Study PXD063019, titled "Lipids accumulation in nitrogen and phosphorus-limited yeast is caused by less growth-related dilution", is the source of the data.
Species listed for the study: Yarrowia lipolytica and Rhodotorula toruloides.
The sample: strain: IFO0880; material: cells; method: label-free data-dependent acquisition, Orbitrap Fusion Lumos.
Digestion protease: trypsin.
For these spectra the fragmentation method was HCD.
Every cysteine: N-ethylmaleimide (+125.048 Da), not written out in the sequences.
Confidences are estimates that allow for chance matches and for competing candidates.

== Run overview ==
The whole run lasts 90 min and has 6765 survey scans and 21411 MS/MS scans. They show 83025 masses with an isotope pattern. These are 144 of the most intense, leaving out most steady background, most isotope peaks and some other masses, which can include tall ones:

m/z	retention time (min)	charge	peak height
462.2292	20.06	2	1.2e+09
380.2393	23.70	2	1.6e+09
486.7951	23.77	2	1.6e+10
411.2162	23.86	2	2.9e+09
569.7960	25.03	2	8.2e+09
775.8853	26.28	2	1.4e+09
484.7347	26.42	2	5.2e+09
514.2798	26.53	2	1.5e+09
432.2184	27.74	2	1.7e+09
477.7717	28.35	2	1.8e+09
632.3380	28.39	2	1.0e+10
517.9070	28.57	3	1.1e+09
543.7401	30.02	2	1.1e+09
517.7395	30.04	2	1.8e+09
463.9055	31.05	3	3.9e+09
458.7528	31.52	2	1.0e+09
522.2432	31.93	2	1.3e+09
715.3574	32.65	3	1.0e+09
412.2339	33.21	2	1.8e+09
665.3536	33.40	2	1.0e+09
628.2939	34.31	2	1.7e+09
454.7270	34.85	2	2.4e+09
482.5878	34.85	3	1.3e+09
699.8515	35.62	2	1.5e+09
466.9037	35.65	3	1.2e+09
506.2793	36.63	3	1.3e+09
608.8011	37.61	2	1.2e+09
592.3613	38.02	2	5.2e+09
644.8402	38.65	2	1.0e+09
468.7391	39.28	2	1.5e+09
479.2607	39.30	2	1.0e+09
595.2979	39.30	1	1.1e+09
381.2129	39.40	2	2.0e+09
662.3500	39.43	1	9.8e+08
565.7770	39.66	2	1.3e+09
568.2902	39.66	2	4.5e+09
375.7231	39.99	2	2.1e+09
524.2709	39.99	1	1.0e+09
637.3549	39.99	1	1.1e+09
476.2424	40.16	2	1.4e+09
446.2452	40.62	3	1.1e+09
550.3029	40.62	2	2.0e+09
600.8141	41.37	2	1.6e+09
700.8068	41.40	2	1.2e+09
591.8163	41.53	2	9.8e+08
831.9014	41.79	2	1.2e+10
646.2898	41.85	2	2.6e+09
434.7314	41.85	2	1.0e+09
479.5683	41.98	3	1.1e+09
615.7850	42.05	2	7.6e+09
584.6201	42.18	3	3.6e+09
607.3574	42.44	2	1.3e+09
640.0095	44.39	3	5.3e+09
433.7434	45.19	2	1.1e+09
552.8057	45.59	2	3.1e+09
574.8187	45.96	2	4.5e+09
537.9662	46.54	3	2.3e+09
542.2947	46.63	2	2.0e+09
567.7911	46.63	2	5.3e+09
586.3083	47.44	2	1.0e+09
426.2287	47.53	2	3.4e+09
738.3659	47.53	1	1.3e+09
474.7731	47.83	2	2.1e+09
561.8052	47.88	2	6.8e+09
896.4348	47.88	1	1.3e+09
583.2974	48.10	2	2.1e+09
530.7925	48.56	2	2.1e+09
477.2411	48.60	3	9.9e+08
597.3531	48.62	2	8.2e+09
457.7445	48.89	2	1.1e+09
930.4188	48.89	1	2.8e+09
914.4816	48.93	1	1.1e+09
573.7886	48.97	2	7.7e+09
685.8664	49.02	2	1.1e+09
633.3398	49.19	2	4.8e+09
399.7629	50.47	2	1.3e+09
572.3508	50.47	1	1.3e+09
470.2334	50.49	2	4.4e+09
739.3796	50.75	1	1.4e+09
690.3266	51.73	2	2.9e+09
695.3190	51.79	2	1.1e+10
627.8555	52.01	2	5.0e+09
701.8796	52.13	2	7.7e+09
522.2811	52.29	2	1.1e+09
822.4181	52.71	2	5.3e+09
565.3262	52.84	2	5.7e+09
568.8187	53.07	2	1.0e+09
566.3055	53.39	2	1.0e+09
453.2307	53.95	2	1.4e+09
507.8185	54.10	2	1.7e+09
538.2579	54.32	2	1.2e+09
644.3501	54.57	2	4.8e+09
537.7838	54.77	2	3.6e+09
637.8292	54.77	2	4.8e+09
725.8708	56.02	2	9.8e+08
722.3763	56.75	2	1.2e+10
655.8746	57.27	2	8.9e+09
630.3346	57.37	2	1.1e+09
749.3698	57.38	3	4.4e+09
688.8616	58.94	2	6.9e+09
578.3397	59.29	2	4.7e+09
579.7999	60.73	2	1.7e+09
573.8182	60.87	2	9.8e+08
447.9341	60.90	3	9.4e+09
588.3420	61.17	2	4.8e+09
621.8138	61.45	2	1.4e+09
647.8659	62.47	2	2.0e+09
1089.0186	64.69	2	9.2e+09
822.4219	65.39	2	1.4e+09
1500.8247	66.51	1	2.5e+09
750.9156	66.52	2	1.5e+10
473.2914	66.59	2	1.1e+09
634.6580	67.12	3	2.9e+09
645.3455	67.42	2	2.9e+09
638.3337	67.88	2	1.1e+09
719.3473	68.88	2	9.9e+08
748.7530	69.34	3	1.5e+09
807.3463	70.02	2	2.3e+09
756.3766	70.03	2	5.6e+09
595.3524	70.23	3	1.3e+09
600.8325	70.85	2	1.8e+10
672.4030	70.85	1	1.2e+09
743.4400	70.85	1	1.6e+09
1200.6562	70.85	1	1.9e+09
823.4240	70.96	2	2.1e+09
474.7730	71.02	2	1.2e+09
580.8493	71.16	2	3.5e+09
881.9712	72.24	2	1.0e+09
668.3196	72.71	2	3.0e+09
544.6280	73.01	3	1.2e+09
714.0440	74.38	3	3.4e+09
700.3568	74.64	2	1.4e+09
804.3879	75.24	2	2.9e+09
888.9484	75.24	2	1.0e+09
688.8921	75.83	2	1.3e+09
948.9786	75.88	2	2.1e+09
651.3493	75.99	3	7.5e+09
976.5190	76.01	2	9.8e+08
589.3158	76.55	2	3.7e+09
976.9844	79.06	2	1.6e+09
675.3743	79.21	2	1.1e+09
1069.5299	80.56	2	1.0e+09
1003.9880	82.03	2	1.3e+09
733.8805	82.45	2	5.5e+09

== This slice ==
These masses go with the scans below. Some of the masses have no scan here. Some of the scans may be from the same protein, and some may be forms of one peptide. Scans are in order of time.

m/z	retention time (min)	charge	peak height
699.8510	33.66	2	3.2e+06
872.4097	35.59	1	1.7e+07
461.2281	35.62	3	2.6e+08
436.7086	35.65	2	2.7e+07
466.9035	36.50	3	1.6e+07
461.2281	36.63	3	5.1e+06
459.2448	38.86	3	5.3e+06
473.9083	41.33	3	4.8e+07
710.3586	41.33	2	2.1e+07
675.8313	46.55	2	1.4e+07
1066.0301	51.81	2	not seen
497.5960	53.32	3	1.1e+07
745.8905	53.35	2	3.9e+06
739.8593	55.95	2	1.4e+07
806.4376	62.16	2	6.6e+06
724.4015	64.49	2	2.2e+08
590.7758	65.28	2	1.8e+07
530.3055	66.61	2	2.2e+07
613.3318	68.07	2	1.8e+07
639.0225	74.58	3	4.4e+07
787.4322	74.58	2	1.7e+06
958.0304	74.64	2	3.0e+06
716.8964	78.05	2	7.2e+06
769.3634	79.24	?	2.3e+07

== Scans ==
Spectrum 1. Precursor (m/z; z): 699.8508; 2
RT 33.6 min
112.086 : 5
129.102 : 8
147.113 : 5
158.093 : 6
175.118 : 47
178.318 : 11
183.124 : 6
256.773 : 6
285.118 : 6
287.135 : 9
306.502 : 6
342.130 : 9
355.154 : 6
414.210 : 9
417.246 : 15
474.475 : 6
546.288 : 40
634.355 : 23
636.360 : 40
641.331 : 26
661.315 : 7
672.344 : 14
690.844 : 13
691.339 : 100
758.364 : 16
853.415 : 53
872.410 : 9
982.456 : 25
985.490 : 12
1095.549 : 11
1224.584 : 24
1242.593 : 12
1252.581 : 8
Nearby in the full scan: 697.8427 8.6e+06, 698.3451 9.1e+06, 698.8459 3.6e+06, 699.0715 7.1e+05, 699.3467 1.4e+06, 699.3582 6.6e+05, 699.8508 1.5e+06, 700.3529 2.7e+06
Marked peaks: imm(R-NH3) (112.086), y1-NH3 (158.093), y1 (175.118), y2-NH3 (287.135), int(PDE) (342.130), b4 (414.210), y3 (417.246), y4 (546.288), b6 (641.331), y5 (661.315), precursor-H2O 2+ (690.844), precursor-NH3 2+ (691.339), y6 (758.364), b8 (853.415), y7 (872.410), b9 (982.456), y8 (985.490), b10 (1095.549), b11 (1224.584), y11 (1242.593)
Best candidate: RAGELNPDELER - 99%

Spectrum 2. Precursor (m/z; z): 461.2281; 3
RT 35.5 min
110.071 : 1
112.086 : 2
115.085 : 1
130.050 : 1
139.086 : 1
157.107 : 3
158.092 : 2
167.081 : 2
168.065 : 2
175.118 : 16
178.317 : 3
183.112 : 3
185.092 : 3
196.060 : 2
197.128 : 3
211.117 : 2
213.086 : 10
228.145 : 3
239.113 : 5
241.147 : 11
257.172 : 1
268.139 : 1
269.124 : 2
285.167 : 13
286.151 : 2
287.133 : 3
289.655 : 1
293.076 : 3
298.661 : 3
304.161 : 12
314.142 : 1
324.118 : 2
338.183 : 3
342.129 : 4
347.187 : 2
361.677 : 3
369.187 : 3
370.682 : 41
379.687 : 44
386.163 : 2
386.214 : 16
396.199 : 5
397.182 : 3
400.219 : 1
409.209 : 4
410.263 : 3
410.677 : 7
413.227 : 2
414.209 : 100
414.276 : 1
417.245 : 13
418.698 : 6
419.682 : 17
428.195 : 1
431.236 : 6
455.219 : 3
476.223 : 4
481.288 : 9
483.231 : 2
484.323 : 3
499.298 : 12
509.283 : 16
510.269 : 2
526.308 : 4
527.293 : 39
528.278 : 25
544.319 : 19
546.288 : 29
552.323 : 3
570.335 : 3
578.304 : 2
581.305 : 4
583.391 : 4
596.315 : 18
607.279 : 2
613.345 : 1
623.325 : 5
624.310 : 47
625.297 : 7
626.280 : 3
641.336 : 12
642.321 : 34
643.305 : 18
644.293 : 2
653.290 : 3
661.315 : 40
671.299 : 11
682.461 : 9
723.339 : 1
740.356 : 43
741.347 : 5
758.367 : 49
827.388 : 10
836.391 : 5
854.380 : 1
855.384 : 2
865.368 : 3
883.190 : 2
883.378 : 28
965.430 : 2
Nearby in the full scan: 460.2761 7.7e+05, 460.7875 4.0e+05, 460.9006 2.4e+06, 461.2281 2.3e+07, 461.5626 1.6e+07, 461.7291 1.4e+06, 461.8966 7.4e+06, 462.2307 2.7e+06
Compared with scan 1, the neutral mass is about 17.02 Da lighter. Shared peaks include scan 1's b4, y1, y3, y4, y5 and y6. Moved by the same mass: scan 1's b6 to 624.310, b8 to 836.391, b9 to 965.430, y7 to 855.384.
Marked peaks: imm(R-NH3) (112.086), y1-H2O (157.107), y1-NH3 (158.092), y1 (175.118), int(PD-CO) (185.092), b2-NH3 (211.117), int(PD) (213.086), b2 (228.145), a3 (257.172), b3-NH3 (268.139), b3 (285.167), y2-H2O (286.151), y2-NH3 (287.133), y2 (304.161), int(PDE-H2O) (324.118), int(PDE) (342.129), y6-H2O 2+ (370.682), y6 2+ (379.687), a4 (386.214), b4-H2O (396.199), b4-NH3 (397.182), y3-NH3 (400.219), b4 (414.209), y3 (417.245), b8 2+ (418.698), y7-NH3 2+ (419.682), y7 2+ (428.195), y8-NH3 2+ (476.223), a5 (499.298), b5-H2O (509.283), b5-NH3 (510.269), b5 (527.293), y4-H2O (528.278), y4 (546.288), a6 (596.315), b6-NH3 (607.279), b6 (624.310), y5-H2O (643.305), y5-NH3 (644.293), y5 (661.315), y6-H2O (740.356), y6-NH3 (741.347), y6 (758.367), b8 (836.391), y7 (855.384), b9 (965.430)
Best candidate: RAGELN(-17.03)PDELER - 90%

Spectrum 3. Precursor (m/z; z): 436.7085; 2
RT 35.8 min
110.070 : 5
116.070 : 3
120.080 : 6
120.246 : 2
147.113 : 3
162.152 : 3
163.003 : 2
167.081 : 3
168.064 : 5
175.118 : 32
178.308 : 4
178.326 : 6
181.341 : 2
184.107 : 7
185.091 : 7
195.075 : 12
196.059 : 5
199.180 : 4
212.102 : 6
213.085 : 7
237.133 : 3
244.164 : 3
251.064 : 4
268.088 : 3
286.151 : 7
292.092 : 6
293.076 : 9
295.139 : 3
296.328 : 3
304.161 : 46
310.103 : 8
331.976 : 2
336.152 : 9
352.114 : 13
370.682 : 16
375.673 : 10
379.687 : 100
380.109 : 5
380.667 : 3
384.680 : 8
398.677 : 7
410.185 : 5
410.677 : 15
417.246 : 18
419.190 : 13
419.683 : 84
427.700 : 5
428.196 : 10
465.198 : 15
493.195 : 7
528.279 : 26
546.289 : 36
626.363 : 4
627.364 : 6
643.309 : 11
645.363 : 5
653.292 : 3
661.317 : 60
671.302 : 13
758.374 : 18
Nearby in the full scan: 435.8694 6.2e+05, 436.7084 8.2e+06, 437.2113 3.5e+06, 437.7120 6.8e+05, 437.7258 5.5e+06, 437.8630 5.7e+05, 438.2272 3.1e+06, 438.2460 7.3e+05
Against scan 1, this peptide measures about 526.28 Da lighter. Recurring here: that scan's y1, y3, y4, y5 and y6.
Marked peaks: y1 (175.118), a2 (184.107), int(PD-CO) (185.091), b2-NH3 (195.075), b2 (212.102), int(PD) (213.085), y2-H2O (286.151), y2 (304.161), b3-NH3 (310.103), y6-H2O 2+ (370.682), y6 2+ (379.687), y3 (417.246), precursor-H2O 2+ (427.700), precursor-NH3 2+ (428.196), y4-H2O (528.279), y4 (546.289), y5-H2O (643.309), y5 (661.317), y6 (758.374)
Best candidate: NPDELER - 99%

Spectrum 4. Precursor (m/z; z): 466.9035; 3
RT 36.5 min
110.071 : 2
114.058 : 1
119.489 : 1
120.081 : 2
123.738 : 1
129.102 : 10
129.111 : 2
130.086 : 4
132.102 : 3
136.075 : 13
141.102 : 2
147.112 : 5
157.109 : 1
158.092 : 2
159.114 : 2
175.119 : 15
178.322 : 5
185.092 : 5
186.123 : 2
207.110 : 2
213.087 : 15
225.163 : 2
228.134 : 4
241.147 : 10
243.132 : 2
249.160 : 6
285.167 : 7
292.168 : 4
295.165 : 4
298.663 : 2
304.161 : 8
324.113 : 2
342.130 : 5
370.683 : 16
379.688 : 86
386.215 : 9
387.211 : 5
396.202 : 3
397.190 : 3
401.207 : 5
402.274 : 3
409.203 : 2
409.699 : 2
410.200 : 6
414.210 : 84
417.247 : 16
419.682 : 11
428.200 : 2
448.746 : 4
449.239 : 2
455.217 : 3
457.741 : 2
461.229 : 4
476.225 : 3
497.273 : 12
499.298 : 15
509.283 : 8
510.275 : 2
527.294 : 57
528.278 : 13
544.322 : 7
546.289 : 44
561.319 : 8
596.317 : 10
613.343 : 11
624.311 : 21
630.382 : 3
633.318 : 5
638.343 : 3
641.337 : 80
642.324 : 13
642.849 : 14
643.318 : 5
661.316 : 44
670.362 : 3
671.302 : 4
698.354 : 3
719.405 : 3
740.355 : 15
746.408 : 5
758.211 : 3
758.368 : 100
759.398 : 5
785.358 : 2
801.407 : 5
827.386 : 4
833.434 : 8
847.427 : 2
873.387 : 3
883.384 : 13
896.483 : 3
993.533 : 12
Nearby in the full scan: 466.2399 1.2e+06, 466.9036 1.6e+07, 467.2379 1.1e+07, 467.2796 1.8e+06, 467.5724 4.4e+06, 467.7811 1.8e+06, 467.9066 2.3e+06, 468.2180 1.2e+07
The same neutral mass as scan 1, at another charge, but 3 min later. Shared peaks include that scan's b4, b6, y1, y3, y4, y5 and y6.
Marked peaks: y1-H2O (157.109), y1-NH3 (158.092), y1 (175.119), int(PD-CO) (185.092), int(PD) (213.087), int(LN) (228.134), int(EL) (243.132), b3 (285.167), y2 (304.161), int(PDE) (342.130), y6-H2O 2+ (370.683), y6 2+ (379.688), a4 (386.215), b4-H2O (396.202), b4 (414.210), y3 (417.247), y7-NH3 2+ (428.200), int(PDEL) (455.217), precursor-NH3 3+ (461.229), a5 (499.298), b5-H2O (509.283), b5 (527.294), y4-H2O (528.278), y4 (546.289), a6 (613.343), b6-NH3 (624.311), b6 (641.337), y5 (661.316), y6-H2O (740.355), y6 (758.368)
Best candidate: RAGELNPDELER - 99%
Apparently also in the isolation window: IYKPHEIDAALK [z=3] - y1 (147.112), y4 (402.274), y6 (630.382), y8 (896.483), y9 (993.533)

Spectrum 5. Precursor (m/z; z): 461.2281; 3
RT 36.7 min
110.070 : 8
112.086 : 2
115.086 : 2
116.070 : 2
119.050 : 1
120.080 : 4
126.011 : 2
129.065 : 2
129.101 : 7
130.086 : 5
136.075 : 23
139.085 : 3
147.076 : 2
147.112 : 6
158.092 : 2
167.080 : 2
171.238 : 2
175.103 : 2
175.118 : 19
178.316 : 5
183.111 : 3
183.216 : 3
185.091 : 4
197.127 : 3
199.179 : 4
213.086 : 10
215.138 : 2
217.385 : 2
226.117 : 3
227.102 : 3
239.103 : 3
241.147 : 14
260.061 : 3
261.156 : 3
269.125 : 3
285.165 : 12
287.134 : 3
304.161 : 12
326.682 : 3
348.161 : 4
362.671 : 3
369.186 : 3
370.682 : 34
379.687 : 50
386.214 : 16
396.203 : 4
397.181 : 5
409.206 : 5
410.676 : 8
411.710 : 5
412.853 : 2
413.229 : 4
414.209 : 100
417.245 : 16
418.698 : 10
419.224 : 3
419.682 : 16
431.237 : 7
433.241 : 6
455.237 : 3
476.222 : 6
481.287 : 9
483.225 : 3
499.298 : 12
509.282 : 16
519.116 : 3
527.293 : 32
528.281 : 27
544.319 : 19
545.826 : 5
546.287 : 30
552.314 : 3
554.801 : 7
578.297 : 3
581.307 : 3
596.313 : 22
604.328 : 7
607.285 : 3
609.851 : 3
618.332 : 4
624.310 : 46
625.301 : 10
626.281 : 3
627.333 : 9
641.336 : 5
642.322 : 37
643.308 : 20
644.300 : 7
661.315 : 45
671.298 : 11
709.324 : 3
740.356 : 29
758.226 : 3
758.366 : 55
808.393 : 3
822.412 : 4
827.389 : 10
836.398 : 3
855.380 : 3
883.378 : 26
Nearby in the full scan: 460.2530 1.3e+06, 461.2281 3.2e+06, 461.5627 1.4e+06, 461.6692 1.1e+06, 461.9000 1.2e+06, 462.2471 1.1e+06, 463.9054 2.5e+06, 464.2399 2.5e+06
Same precursor as scan 2. Recurring here: scan 2's y1, y2, y3, y4, y5, y6, y6 2+ and y7.
Marked peaks: imm(R-NH3) (112.086), int(AG) (129.065), y1-NH3 (158.092), y1 (175.118), int(PD-CO) (185.091), int(PD) (213.086), b3 (285.165), y2-NH3 (287.134), y2 (304.161), y6-H2O 2+ (370.682), y6 2+ (379.687), a4 (386.214), b4-NH3 (397.181), b4 (414.209), y3 (417.245), b8 2+ (418.698), y7-NH3 2+ (419.682), y8-NH3 2+ (476.222), a5 (499.298), b5-H2O (509.282), b5 (527.293), y4-H2O (528.281), y4 (546.287), a6 (596.313), b6-NH3 (607.285), b6 (624.310), y5-H2O (643.308), y5 (661.315), y6-H2O (740.356), y6 (758.366), y7 (855.380)
Best candidate: RAGELN(-17.03)PDELER - 90%

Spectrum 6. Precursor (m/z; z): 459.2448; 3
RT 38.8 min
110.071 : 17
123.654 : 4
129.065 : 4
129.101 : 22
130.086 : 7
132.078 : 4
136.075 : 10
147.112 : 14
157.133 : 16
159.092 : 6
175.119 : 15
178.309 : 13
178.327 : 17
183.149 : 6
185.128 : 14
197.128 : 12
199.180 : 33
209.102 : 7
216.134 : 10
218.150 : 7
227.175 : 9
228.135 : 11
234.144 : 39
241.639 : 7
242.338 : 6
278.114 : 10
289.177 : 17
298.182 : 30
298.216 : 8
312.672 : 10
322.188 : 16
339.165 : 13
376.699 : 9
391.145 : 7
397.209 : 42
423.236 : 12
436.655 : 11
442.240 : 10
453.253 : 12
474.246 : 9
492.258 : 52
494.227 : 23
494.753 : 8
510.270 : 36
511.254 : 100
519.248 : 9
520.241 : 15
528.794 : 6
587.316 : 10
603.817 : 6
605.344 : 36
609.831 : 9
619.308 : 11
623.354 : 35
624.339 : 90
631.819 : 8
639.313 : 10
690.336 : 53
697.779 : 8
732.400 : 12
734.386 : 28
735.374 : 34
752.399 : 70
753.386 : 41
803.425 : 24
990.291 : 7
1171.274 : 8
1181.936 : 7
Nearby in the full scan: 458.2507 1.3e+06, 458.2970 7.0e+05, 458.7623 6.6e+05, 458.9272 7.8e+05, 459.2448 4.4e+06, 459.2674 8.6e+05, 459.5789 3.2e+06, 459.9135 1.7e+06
Marked peaks: imm(H) (110.071), y1-H2O (129.101), y1-NH3 (130.086), imm(Y) (136.075), y1 (147.112), a2 (157.133), b2 (185.128), int(AH) (209.102), y2-H2O (216.134), int(IN) (228.135), y2 (234.144), int(NY) (278.114), y5 2+ (312.672), b3 (322.188), b7 2+ (376.699), y3 (397.209), b4 (423.236), b5-H2O (492.258), y4-NH3 (494.227), b5 (510.270), y4 (511.254), int(EINY) (520.241), b6-H2O (605.344), b6 (623.354), y5 (624.339), y11 2+ (631.819), b7-H2O (734.386), y6-H2O (735.374), b7 (752.399), y6 (753.386)
Best candidate: LAHTSLEINYSK - 99%

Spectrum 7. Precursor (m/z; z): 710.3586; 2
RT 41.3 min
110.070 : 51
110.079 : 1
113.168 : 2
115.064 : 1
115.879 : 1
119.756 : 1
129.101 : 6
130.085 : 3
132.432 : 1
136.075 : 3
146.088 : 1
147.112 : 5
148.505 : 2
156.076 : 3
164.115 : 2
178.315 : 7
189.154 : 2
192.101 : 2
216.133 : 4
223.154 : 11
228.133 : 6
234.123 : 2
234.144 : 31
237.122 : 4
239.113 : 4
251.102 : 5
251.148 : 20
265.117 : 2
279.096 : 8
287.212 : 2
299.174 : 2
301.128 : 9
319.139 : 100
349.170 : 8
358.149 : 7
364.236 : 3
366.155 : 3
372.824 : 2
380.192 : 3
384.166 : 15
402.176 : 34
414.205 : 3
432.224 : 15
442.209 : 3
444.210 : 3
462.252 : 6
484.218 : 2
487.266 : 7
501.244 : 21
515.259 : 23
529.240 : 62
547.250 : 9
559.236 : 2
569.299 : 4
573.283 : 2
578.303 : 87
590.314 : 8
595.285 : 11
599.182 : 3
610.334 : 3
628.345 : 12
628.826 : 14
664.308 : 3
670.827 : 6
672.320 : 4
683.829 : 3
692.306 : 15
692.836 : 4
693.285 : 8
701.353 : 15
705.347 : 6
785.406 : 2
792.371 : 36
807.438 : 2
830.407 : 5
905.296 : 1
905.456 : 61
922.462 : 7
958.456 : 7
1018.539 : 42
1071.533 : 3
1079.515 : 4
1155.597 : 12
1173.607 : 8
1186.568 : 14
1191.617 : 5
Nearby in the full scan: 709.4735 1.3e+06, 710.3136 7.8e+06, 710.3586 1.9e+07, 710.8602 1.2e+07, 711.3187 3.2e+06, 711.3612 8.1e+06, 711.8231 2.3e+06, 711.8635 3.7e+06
Marked peaks: imm(H) (110.070), y1-H2O (129.101), y1-NH3 (130.085), imm(Y) (136.075), y1 (147.112), y2-H2O (216.133), int(HL-CO) (223.154), y2 (234.144), a2 (237.122), int(TH) (239.113), int(HL) (251.148), b2 (265.117), y3 (349.170), int(HLL) (364.236), b3-H2O (384.166), b3 (402.176), int(LSN(+0.98)Q) (444.210), y4 (462.252), a4 (487.266), b4 (515.259), y10-H2O 2+ (569.299), y5-NH3 (573.283), y10 2+ (578.303), y5 (590.314), b5-H2O (610.334), b5 (628.345), y11 2+ (628.826), precursor-H2O 2+ (701.353), y6 (705.347), y7 (792.371), b7 (830.407), y8 (905.456), b8 (958.456), y9 (1018.539), b9 (1071.533), y10 (1155.597), b10 (1186.568)
Best candidate: YTHLLSN(+0.98)QLDSK - 99%

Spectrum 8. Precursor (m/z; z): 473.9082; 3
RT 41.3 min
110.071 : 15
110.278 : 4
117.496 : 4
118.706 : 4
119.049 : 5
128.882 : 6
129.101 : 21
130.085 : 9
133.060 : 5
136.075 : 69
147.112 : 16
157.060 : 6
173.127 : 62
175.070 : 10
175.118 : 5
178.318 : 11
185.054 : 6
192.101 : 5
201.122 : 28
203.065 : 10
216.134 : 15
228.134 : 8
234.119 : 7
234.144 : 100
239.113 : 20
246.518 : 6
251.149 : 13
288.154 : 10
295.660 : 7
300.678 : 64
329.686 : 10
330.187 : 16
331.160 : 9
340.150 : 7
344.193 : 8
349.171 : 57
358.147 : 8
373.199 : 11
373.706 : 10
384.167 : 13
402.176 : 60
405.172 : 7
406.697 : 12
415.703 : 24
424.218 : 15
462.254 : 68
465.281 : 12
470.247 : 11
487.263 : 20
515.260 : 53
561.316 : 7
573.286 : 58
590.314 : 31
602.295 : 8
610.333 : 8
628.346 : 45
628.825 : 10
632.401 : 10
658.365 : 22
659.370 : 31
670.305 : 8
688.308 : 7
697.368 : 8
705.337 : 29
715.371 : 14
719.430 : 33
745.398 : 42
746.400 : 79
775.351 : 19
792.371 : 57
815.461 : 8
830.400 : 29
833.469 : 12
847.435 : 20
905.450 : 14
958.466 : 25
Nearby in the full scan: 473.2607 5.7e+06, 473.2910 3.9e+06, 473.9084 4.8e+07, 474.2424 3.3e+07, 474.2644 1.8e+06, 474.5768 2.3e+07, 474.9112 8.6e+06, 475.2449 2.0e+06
Same neutral mass as scan 7, in a different charge state and at about the same time. Shared peaks include that scan's y2, y3, y4, y5, y6, y7, y8 and y11 2+.
Marked peaks: imm(H) (110.071), y1-H2O (129.101), y1-NH3 (130.085), imm(Y) (136.075), y1 (147.112), int(LS-CO) (173.127), int(SN(+0.98)-CO) (175.070), int(SN(+0.98)-H2O) (185.054), int(LS) (201.122), int(SN(+0.98)) (203.065), y2-H2O (216.134), y2 (234.144), int(TH) (239.113), int(HL) (251.149), y5 2+ (295.660), y3-H2O (331.160), y3 (349.171), b3-H2O (384.167), b3 (402.176), b7-H2O 2+ (406.697), b7 2+ (415.703), y4 (462.254), int(THLL) (465.281), a4 (487.263), b4 (515.260), y5-NH3 (573.286), y5 (590.314), b5-H2O (610.333), b5 (628.346), y11 2+ (628.825), y6-NH3 (688.308), b6-H2O (697.368), y6 (705.337), b6 (715.371), y7-NH3 (775.351), y7 (792.371), b7 (830.400), y8 (905.450), b8 (958.466)
Best candidate: YTHLLSN(+0.98)QLDSK - 99%

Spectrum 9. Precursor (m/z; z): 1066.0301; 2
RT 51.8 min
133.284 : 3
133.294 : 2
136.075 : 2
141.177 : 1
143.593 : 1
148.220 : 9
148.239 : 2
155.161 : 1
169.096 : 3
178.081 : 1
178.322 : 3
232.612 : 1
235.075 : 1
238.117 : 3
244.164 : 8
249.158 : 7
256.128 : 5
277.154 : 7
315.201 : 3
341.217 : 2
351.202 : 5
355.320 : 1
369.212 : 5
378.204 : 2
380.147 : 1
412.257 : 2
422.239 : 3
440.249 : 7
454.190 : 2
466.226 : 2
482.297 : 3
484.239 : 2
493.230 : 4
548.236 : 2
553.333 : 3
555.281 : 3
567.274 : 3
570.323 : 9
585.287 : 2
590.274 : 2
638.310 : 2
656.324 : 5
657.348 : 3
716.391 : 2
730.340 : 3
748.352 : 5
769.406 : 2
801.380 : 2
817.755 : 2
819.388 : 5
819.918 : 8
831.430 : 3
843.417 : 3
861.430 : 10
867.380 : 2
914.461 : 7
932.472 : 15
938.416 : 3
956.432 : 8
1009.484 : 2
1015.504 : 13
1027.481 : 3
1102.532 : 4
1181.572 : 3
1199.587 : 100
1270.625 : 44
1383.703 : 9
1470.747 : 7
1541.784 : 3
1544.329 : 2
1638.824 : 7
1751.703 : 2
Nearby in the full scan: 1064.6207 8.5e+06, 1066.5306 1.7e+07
Marked peaks: imm(Y) (136.075), int(PA) (169.096), int(PAS-H2O) (238.117), y2 (244.164), a2 (249.158), int(PAS) (256.128), b2 (277.154), y3 (315.201), y4-NH3 (369.212), b3 (378.204), int(YTD) (380.147), int(PASLA) (440.249), b4 (493.230), y6 (570.323), b5 (590.274), y7 (657.348), b7-H2O (730.340), b7 (748.352), y18 2+ (819.918), y9 (831.430), b8-H2O (843.417), b8 (861.430), b9-H2O (914.461), b9 (932.472), y21 2+ (1009.484), y11 (1015.504), y12 (1102.532), y13-H2O (1181.572), y13 (1199.587), y14 (1270.625), y15 (1383.703), y16 (1470.747), y17 (1541.784), y18 (1638.824)
Best candidate: IYTDPASLAPSPSSSSPSAAPK - 99%

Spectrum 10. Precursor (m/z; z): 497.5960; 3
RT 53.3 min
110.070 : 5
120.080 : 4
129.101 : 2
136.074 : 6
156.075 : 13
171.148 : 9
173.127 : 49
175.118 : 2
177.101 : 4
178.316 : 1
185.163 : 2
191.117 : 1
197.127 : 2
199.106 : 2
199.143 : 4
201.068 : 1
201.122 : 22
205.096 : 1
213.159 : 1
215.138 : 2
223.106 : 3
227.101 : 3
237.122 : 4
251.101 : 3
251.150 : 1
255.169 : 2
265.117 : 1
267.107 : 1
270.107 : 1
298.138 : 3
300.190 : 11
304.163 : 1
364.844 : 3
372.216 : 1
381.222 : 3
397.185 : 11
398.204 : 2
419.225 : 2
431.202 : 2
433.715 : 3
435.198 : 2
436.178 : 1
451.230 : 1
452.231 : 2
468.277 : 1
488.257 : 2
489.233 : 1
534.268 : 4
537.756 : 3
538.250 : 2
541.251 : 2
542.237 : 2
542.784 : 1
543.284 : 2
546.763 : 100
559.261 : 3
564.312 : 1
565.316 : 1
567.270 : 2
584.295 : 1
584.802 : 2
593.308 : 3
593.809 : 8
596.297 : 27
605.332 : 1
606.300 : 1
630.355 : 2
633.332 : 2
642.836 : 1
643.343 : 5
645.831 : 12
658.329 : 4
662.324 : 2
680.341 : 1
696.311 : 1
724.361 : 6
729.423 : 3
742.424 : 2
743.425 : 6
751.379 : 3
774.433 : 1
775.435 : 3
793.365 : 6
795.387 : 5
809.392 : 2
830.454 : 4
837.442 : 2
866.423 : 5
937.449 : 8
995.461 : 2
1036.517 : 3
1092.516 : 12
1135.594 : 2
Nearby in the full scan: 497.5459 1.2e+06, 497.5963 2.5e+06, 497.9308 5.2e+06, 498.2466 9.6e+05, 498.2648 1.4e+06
Marked peaks: imm(H) (110.070), imm(F) (120.080), y1 (156.075), int(VV-CO) (171.148), a2 (173.127), int(LV-CO) (185.163), int(VP) (197.127), int(PE-CO) (199.106), int(VV) (199.143), b2 (201.122), int(LV) (213.159), int(PE) (227.101), y2-NH3 (267.107), int(PEA) (298.138), b3 (300.190), y3 (431.202), y7 2+ (433.715), int(PEAH) (435.198), y8-H2O 2+ (489.233), int(PEAHV) (534.268), y9-H2O 2+ (537.756), y9-NH3 2+ (538.250), y4-H2O (541.251), y4-NH3 (542.237), y9 2+ (546.763), y4 (559.261), y10 2+ (596.297), y11 2+ (645.831), y5 (658.329), int(PEAHVQ) (662.324), y6 (795.387), y7 (866.423), y8 (995.461), y9 (1092.516)
Best candidate: SLVVPEAHVQFQH - 99%

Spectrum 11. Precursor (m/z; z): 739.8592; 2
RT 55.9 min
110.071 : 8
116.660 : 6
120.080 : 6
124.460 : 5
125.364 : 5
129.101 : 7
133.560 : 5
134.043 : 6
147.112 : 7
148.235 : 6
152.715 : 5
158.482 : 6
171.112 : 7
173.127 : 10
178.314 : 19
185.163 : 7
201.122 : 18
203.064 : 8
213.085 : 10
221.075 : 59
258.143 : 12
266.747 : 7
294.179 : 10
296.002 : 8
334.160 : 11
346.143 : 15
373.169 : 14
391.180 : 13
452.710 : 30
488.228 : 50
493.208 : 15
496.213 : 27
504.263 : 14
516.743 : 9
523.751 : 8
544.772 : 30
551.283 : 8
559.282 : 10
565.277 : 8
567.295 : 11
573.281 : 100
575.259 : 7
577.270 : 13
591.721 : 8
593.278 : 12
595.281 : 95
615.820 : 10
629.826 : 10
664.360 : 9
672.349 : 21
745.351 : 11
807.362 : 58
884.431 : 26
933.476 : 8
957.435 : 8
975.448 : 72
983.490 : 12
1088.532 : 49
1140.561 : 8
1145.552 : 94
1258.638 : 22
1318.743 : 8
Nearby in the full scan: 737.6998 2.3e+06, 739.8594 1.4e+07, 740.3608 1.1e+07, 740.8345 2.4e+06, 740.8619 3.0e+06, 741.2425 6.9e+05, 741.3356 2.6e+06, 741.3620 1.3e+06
Marked peaks: imm(H) (110.071), y1 (134.043), int(AV) (171.112), int(LS-CO) (173.127), int(LS) (201.122), y2-H2O (203.064), b2-H2O (213.085), y2 (221.075), int(GLS) (258.143), y3 (334.160), y4-H2O (373.169), y4 (391.180), b9 2+ (452.710), b10 2+ (488.228), b5 (496.213), y5 (504.263), b11 2+ (544.772), int(PDPALG) (551.283), b12 2+ (573.281), b6-H2O (577.270), b6 (595.281), b13 2+ (629.826), y7 (672.349), b8 (807.362), y9 (884.431), b10-H2O (957.435), b10 (975.448), y10 (983.490), b11 (1088.532), b12 (1145.552), b13 (1258.638)
Best candidate: TEHGAVPDPALGLSD - 99%

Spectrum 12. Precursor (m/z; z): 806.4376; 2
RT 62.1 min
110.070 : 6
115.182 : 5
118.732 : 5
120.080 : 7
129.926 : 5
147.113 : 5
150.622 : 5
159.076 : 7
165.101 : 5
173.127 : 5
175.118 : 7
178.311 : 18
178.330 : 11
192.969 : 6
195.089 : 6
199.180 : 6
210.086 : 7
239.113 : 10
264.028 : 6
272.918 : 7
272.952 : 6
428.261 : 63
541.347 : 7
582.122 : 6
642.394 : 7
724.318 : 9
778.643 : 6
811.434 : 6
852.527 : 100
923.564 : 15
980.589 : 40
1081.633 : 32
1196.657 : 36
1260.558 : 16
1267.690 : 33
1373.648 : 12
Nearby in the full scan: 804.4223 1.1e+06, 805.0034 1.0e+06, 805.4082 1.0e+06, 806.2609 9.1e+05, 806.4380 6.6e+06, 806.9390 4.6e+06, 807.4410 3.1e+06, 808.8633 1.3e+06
Marked peaks: b2 (159.076), y1 (175.118), y4 (428.261), y5 (541.347), y6 (642.394), y8 (852.527), y9 (923.564), y10 (980.589), y11 (1081.633), y12 (1196.657), y13 (1267.690)
Best candidate: GTSVADTGAPITIPVGR - 99%

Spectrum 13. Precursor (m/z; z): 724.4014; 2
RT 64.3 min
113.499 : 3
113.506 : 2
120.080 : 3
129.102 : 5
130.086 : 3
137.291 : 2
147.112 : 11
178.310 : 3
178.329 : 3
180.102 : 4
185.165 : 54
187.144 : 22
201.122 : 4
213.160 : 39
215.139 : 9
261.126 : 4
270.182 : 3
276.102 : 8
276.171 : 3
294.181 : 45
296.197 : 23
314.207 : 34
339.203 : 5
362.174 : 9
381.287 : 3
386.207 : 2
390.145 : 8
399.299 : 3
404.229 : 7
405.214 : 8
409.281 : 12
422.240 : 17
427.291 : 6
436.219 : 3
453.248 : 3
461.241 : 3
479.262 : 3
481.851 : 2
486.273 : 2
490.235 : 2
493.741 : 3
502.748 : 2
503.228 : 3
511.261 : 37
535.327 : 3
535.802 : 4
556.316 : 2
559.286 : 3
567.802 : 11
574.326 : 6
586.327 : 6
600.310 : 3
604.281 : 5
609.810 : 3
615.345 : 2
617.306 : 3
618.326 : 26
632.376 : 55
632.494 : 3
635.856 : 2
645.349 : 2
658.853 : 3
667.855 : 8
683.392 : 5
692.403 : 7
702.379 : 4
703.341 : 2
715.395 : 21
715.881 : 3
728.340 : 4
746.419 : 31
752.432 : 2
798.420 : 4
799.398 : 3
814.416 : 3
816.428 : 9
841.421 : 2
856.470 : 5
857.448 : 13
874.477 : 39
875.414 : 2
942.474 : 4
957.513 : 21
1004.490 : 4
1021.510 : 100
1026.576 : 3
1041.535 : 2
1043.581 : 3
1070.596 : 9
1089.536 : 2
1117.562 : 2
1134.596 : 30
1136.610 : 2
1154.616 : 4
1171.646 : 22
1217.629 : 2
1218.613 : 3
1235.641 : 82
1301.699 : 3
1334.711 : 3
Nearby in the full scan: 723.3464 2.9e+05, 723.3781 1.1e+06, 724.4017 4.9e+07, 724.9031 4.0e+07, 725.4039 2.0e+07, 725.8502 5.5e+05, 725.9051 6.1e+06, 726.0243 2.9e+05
Marked peaks: imm(F) (120.080), y1-H2O (129.102), y1-NH3 (130.086), y1 (147.112), a2 (185.165), int(TI-CO) (187.144), int(VT) (201.122), b2 (213.160), int(TI) (215.139), int(IM(+15.99)) (261.126), int(M(+15.99)Q) (276.102), y2-H2O (276.171), y2 (294.181), b3-H2O (296.197), b3 (314.207), int(PLQ) (339.203), int(TIM(+15.99)) (362.174), int(M(+15.99)QN) (390.145), a4 (399.299), y3-H2O (404.229), y3-NH3 (405.214), b4-H2O (409.281), y3 (422.240), b4 (427.291), int(QNPL) (453.248), int(VTIM(+15.99)) (461.241), y8-CH4SO 2+ (479.262), int(PLQF) (486.273), int(TIM(+15.99)Q) (490.235), y8-NH3 2+ (502.748), int(IM(+15.99)QN) (503.228), y8 2+ (511.261), y4 (535.327), y9-CH4SO 2+ (535.802), b5-H2O (556.316), y9-NH3 2+ (559.286), y9 2+ (567.802), b5 (574.326), y10-CH4SO 2+ (586.327), y10-NH3 2+ (609.810), y5-NH3 (615.345), y10 2+ (618.326), y5 (632.376), y11-CH4SO 2+ (635.856), y11-H2O 2+ (658.853), y11 2+ (667.855), precursor-CH4SO 2+ (692.403), b6 (702.379), precursor-H2O 2+ (715.395), y6 (746.419), b7-CH4SO (752.432), b7-H2O (798.420), b7-NH3 (799.398), b7 (816.428), y7-NH3 (857.448), y7 (874.477), y8-CH4SO (957.513), y8-NH3 (1004.490), y8 (1021.510), y9-CH4SO (1070.596), y9-NH3 (1117.562), y9 (1134.596), b10-H2O (1136.610), b10 (1154.616), y10-CH4SO (1171.646), y10-H2O (1217.629), y10-NH3 (1218.613), y10 (1235.641), b11 (1301.699), y11 (1334.711)
Best candidate: IVTIM(+15.99)QNPLQFK - 99%

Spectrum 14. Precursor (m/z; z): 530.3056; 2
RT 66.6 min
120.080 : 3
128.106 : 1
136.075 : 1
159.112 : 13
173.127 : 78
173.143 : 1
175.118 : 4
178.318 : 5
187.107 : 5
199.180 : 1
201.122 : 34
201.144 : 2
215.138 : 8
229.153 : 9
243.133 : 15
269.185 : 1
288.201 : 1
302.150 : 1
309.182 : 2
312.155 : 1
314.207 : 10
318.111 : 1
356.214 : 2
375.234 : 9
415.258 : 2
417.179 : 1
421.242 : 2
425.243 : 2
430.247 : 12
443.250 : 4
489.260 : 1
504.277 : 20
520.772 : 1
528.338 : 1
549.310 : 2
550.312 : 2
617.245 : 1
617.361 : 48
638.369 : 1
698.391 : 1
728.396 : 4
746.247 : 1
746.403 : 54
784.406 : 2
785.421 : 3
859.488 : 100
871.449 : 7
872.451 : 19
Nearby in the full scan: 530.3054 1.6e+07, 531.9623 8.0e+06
Marked peaks: a2 (173.127), y1 (175.118), b2 (201.122), int(LE-CO) (215.138), int(LE) (243.133), y2 (288.201), y5 2+ (309.182), b3 (314.207), y3 (375.234), y7-H2O 2+ (421.242), b4-H2O (425.243), y7 2+ (430.247), b4 (443.250), y4 (504.277), y5 (617.361), y6-H2O (728.396), y6 (746.403), y7 (859.488)
Best candidate: SILELESLR - 85% or SLLELESLR - 10%
The sequence fits with Ile and with Leu.

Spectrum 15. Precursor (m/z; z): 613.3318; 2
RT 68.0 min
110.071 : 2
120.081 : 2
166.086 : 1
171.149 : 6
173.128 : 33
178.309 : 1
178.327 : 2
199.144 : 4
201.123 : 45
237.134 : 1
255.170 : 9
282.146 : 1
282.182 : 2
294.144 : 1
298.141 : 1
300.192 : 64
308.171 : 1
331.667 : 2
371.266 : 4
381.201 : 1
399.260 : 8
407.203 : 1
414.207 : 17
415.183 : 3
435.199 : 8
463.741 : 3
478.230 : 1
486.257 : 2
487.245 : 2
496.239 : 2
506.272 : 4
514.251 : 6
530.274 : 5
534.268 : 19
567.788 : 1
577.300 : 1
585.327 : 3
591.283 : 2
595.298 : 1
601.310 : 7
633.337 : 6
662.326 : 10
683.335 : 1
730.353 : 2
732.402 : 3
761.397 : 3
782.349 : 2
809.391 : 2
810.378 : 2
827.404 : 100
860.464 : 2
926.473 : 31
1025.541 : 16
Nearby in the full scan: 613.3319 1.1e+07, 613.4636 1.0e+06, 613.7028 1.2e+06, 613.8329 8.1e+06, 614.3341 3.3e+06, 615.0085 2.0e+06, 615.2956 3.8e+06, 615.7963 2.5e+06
Relative to scan 10, the neutral mass is about 265.12 Da lighter. The peaks in common include scan 10's b2 and b3. Moved by the same mass: that scan's y3 to 166.086 (y1 here), y4 to 294.144 (y2 here), y6 to 530.274 (y4 here), y7 to 601.310 (y5 here), y8 to 730.353 (y6 here).
Marked peaks: imm(H) (110.071), imm(F) (120.081), y1 (166.086), int(VV-CO) (171.149), a2 (173.128), int(VV) (199.144), b2 (201.123), int(HV) (237.134), b3-H2O (282.182), y2 (294.144), int(PEA) (298.141), b3 (300.192), int(AHV) (308.171), a4 (371.266), b4 (399.260), y7 2+ (414.207), int(PEAH) (435.199), y8 2+ (463.741), y4 (530.274), int(PEAHV) (534.268), y5 (601.310), int(PEAHVQ) (662.326), y6 (730.353), y7-H2O (809.391), y7-NH3 (810.378), y7 (827.404), y8 (926.473), y9 (1025.541)
Best candidate: SLVVPEAHVQF - 99%

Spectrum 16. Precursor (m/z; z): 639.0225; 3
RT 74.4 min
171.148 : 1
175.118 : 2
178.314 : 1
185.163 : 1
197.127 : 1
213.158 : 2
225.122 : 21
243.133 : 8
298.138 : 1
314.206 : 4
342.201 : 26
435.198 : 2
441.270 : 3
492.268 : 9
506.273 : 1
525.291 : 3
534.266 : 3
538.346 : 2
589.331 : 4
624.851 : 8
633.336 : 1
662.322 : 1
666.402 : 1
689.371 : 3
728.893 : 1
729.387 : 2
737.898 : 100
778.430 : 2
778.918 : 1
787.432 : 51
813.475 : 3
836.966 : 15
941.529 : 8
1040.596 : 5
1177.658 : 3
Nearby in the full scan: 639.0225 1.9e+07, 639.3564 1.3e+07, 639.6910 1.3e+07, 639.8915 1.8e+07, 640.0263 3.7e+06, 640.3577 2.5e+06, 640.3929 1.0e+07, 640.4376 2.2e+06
Marked peaks: y1 (175.118), int(LV-CO) (185.163), int(VP) (197.127), int(LV) (213.158), b2-H2O (225.122), b2 (243.133), int(PEA) (298.138), a3 (314.206), b3 (342.201), int(PEAH) (435.198), b4 (441.270), y13 3+ (525.291), int(PEAHV) (534.266), y4 (538.346), y9 2+ (589.331), y10 2+ (624.851), int(PEAHVQ) (662.322), y5 (666.402), y12-H2O 2+ (728.893), y12-NH3 2+ (729.387), y12 2+ (737.898), y13-H2O 2+ (778.430), y13-NH3 2+ (778.918), y13 2+ (787.432), y6 (813.475), y14 2+ (836.966), y7 (941.529), y8 (1040.596), y9 (1177.658)
Best candidate: (+42.01)-SLVVPEAHVQFQHILR - 99%

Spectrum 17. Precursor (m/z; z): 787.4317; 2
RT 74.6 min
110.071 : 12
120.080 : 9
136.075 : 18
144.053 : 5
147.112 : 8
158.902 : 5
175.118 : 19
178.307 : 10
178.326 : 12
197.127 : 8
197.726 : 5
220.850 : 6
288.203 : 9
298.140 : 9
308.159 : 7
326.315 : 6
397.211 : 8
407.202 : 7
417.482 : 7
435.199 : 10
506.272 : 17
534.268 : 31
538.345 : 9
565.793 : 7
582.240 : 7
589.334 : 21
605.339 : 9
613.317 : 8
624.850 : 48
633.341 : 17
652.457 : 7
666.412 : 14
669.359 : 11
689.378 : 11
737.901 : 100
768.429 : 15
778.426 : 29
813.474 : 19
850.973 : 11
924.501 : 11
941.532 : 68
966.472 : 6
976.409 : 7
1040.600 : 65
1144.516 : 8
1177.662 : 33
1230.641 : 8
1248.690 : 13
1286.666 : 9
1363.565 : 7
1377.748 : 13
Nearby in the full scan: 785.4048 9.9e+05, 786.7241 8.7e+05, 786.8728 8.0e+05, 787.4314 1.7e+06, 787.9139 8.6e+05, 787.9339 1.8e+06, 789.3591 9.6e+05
Relative to scan 16, this peptide measures about 341.20 Da lighter. The two peak together, so the shorter may have broken off the longer in the ion source. Recurring here: that scan's y5, y6, y7, y8, y9, y9 2+, y10 2+ and y12 2+.
Marked peaks: imm(H) (110.071), imm(F) (120.080), y1 (175.118), b2 (197.127), y2 (288.203), int(PEA) (298.140), b3-H2O (308.159), b4 (397.211), int(PEAH) (435.199), a5 (506.272), b5 (534.268), y4 (538.345), y9 2+ (589.334), a6 (605.339), y10 2+ (624.850), b6 (633.341), y5 (666.412), y11 2+ (689.378), y12 2+ (737.901), precursor-H2O 2+ (778.426), y6 (813.474), y7-NH3 (924.501), y7 (941.532), y8 (1040.600), y9 (1177.662), y10 (1248.690), b11 (1286.666), y11 (1377.748)
Best candidate: VPEAHVQFQHILR - 99%

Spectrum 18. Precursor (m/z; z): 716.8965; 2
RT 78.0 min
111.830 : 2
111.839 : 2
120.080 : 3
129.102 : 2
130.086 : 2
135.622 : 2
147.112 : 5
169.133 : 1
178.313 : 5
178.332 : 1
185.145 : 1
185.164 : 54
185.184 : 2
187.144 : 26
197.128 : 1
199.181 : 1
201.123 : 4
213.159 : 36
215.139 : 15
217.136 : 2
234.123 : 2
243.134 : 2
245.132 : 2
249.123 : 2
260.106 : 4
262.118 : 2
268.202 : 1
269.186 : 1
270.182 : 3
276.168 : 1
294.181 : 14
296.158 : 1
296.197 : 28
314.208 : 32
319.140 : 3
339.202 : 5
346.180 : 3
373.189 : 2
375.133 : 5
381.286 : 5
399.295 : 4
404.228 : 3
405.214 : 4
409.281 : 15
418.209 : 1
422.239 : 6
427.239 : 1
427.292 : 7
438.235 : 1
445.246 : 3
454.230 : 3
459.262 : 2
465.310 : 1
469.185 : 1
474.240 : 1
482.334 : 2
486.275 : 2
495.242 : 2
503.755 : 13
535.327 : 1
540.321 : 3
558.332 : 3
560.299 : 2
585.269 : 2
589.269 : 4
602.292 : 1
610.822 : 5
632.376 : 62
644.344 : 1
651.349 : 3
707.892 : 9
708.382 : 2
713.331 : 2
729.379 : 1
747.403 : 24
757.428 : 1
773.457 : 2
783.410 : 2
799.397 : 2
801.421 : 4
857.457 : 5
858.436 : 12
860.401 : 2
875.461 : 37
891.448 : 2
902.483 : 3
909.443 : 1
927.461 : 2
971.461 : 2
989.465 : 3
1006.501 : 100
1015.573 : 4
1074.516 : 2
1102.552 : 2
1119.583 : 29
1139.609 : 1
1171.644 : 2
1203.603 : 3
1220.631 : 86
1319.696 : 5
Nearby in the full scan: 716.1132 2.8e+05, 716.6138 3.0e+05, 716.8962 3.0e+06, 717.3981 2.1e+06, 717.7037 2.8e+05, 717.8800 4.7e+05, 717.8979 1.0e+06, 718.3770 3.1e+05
Compared with scan 13, the neutral mass is about 15.01 Da lighter. The peaks in common include that scan's b2, b3, b4, y1, y2, y3, y4 and y5. Shifted by that mass, divided by the ion's charge: scan 13's b7 to 801.421, b10 to 1139.609, y8 to 1006.501, y8 2+ to 503.755, y9 to 1119.583.
Marked peaks: imm(F) (120.080), y1-H2O (129.102), y1-NH3 (130.086), y1 (147.112), a2 (185.164), int(TI-CO) (187.144), int(TI-H2O) (197.128), int(VT) (201.123), b2 (213.159), int(TI) (215.139), int(IM-CO) (217.136), int(IM) (245.132), int(MQ) (260.106), y2-H2O (276.168), y2 (294.181), b3-H2O (296.197), b3 (314.208), int(PLQ) (339.202), int(TIM) (346.180), int(IMQ) (373.189), int(MQN(+0.98)) (375.133), a4 (399.295), y3-H2O (404.228), y3-NH3 (405.214), b4-H2O (409.281), y3 (422.239), b4 (427.292), y7 2+ (438.235), int(VTIM) (445.246), int(QN(+0.98)PL) (454.230), int(TIMQ) (474.240), int(PLQF) (486.275), y8-NH3 2+ (495.242), y8 2+ (503.755), y4 (535.327), b5-H2O (540.321), b5 (558.332), y9 2+ (560.299), y10 2+ (610.822), y5 (632.376), y11-H2O 2+ (651.349), precursor-H2O 2+ (707.892), precursor-NH3 2+ (708.382), y6 (747.403), b7-H2O (783.410), b7 (801.421), y7-NH3 (858.436), y7 (875.461), y8 (1006.501), y9-NH3 (1102.552), y9 (1119.583), b10 (1139.609), y10-NH3 (1203.603), y10 (1220.631), y11 (1319.696)
Best candidate: IVTIMQN(+0.98)PLQFK - 99%

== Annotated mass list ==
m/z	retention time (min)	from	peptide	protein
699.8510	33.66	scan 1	RAGELNPDELER	40S ribosomal protein s18 (A0A061AEQ7)
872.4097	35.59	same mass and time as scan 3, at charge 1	NPDELER	40S ribosomal protein s18 (A0A061AEQ7)
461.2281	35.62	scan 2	RAGELN(-17.03)PDELER	40S ribosomal protein s18 (A0A061AEQ7)
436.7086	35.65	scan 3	NPDELER	40S ribosomal protein s18 (A0A061AEQ7)
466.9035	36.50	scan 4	RAGELNPDELER	40S ribosomal protein s18 (A0A061AEQ7)
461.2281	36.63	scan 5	RAGELN(-17.03)PDELER	40S ribosomal protein s18 (A0A061AEQ7)
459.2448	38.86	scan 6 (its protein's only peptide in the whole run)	LAHTSLEINYSK	Uncharacterized protein (A0A2T0AFX5) (rests on one peptide)
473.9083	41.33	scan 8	YTHLLSN(+0.98)QLDSK	40S ribosomal protein s18 (A0A061AEQ7)
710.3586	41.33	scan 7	YTHLLSN(+0.98)QLDSK	40S ribosomal protein s18 (A0A061AEQ7)
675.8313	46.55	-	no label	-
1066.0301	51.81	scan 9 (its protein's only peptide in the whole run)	IYTDPASLAPSPSSSSPSAAPK	Mitochondrial PGP phosphatase-domain containing protein (A0A2S9ZYD4) (rests on one peptide)
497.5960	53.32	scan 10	SLVVPEAHVQFQH	40S ribosomal protein s18 (A0A061AEQ7)
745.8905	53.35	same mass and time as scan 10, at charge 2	SLVVPEAHVQFQH	40S ribosomal protein s18 (A0A061AEQ7)
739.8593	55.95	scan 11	TEHGAVPDPALGLSD	Dipeptidyl aminopeptidase (A0A0K3CGM0)
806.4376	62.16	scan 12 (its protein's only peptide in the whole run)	GTSVADTGAPITIPVGR	ATP2 (rests on one peptide)
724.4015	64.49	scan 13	IVTIM(+15.99)QNPLQFK	40S ribosomal protein s18 (A0A061AEQ7)
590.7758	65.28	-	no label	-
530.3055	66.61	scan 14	SILELESLR	Dipeptidyl aminopeptidase (A0A0K3CGM0)
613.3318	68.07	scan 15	SLVVPEAHVQF	40S ribosomal protein s18 (A0A061AEQ7)
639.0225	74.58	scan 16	(+42.01)-SLVVPEAHVQFQHILR	40S ribosomal protein s18 (A0A061AEQ7)
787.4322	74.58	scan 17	VPEAHVQFQHILR	40S ribosomal protein s18 (A0A061AEQ7)
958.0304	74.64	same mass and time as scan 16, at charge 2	(+42.01)-SLVVPEAHVQFQHILR	40S ribosomal protein s18 (A0A061AEQ7)
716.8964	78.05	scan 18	IVTIMQN(+0.98)PLQFK	40S ribosomal protein s18 (A0A061AEQ7)
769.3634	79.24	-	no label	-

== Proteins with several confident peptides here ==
- Scans 1, 2, 3, 4, 5, 7, 8, 10, 13, 15, 16, 17 and 18: 8 peptides of 40S ribosomal protein s18 (FGENESH: predicted gene_2.380, A0A061AEQ7). These scans cover residues 2-17, 58-81 and 98-109 of its 155 residues.
- Scans 11 and 14: 2 peptides of Dipeptidyl aminopeptidase (FGENESH: predicted gene_9.36, A0A0K3CGM0). These scans cover residues 620-628 and 980-994 of its 1002 residues.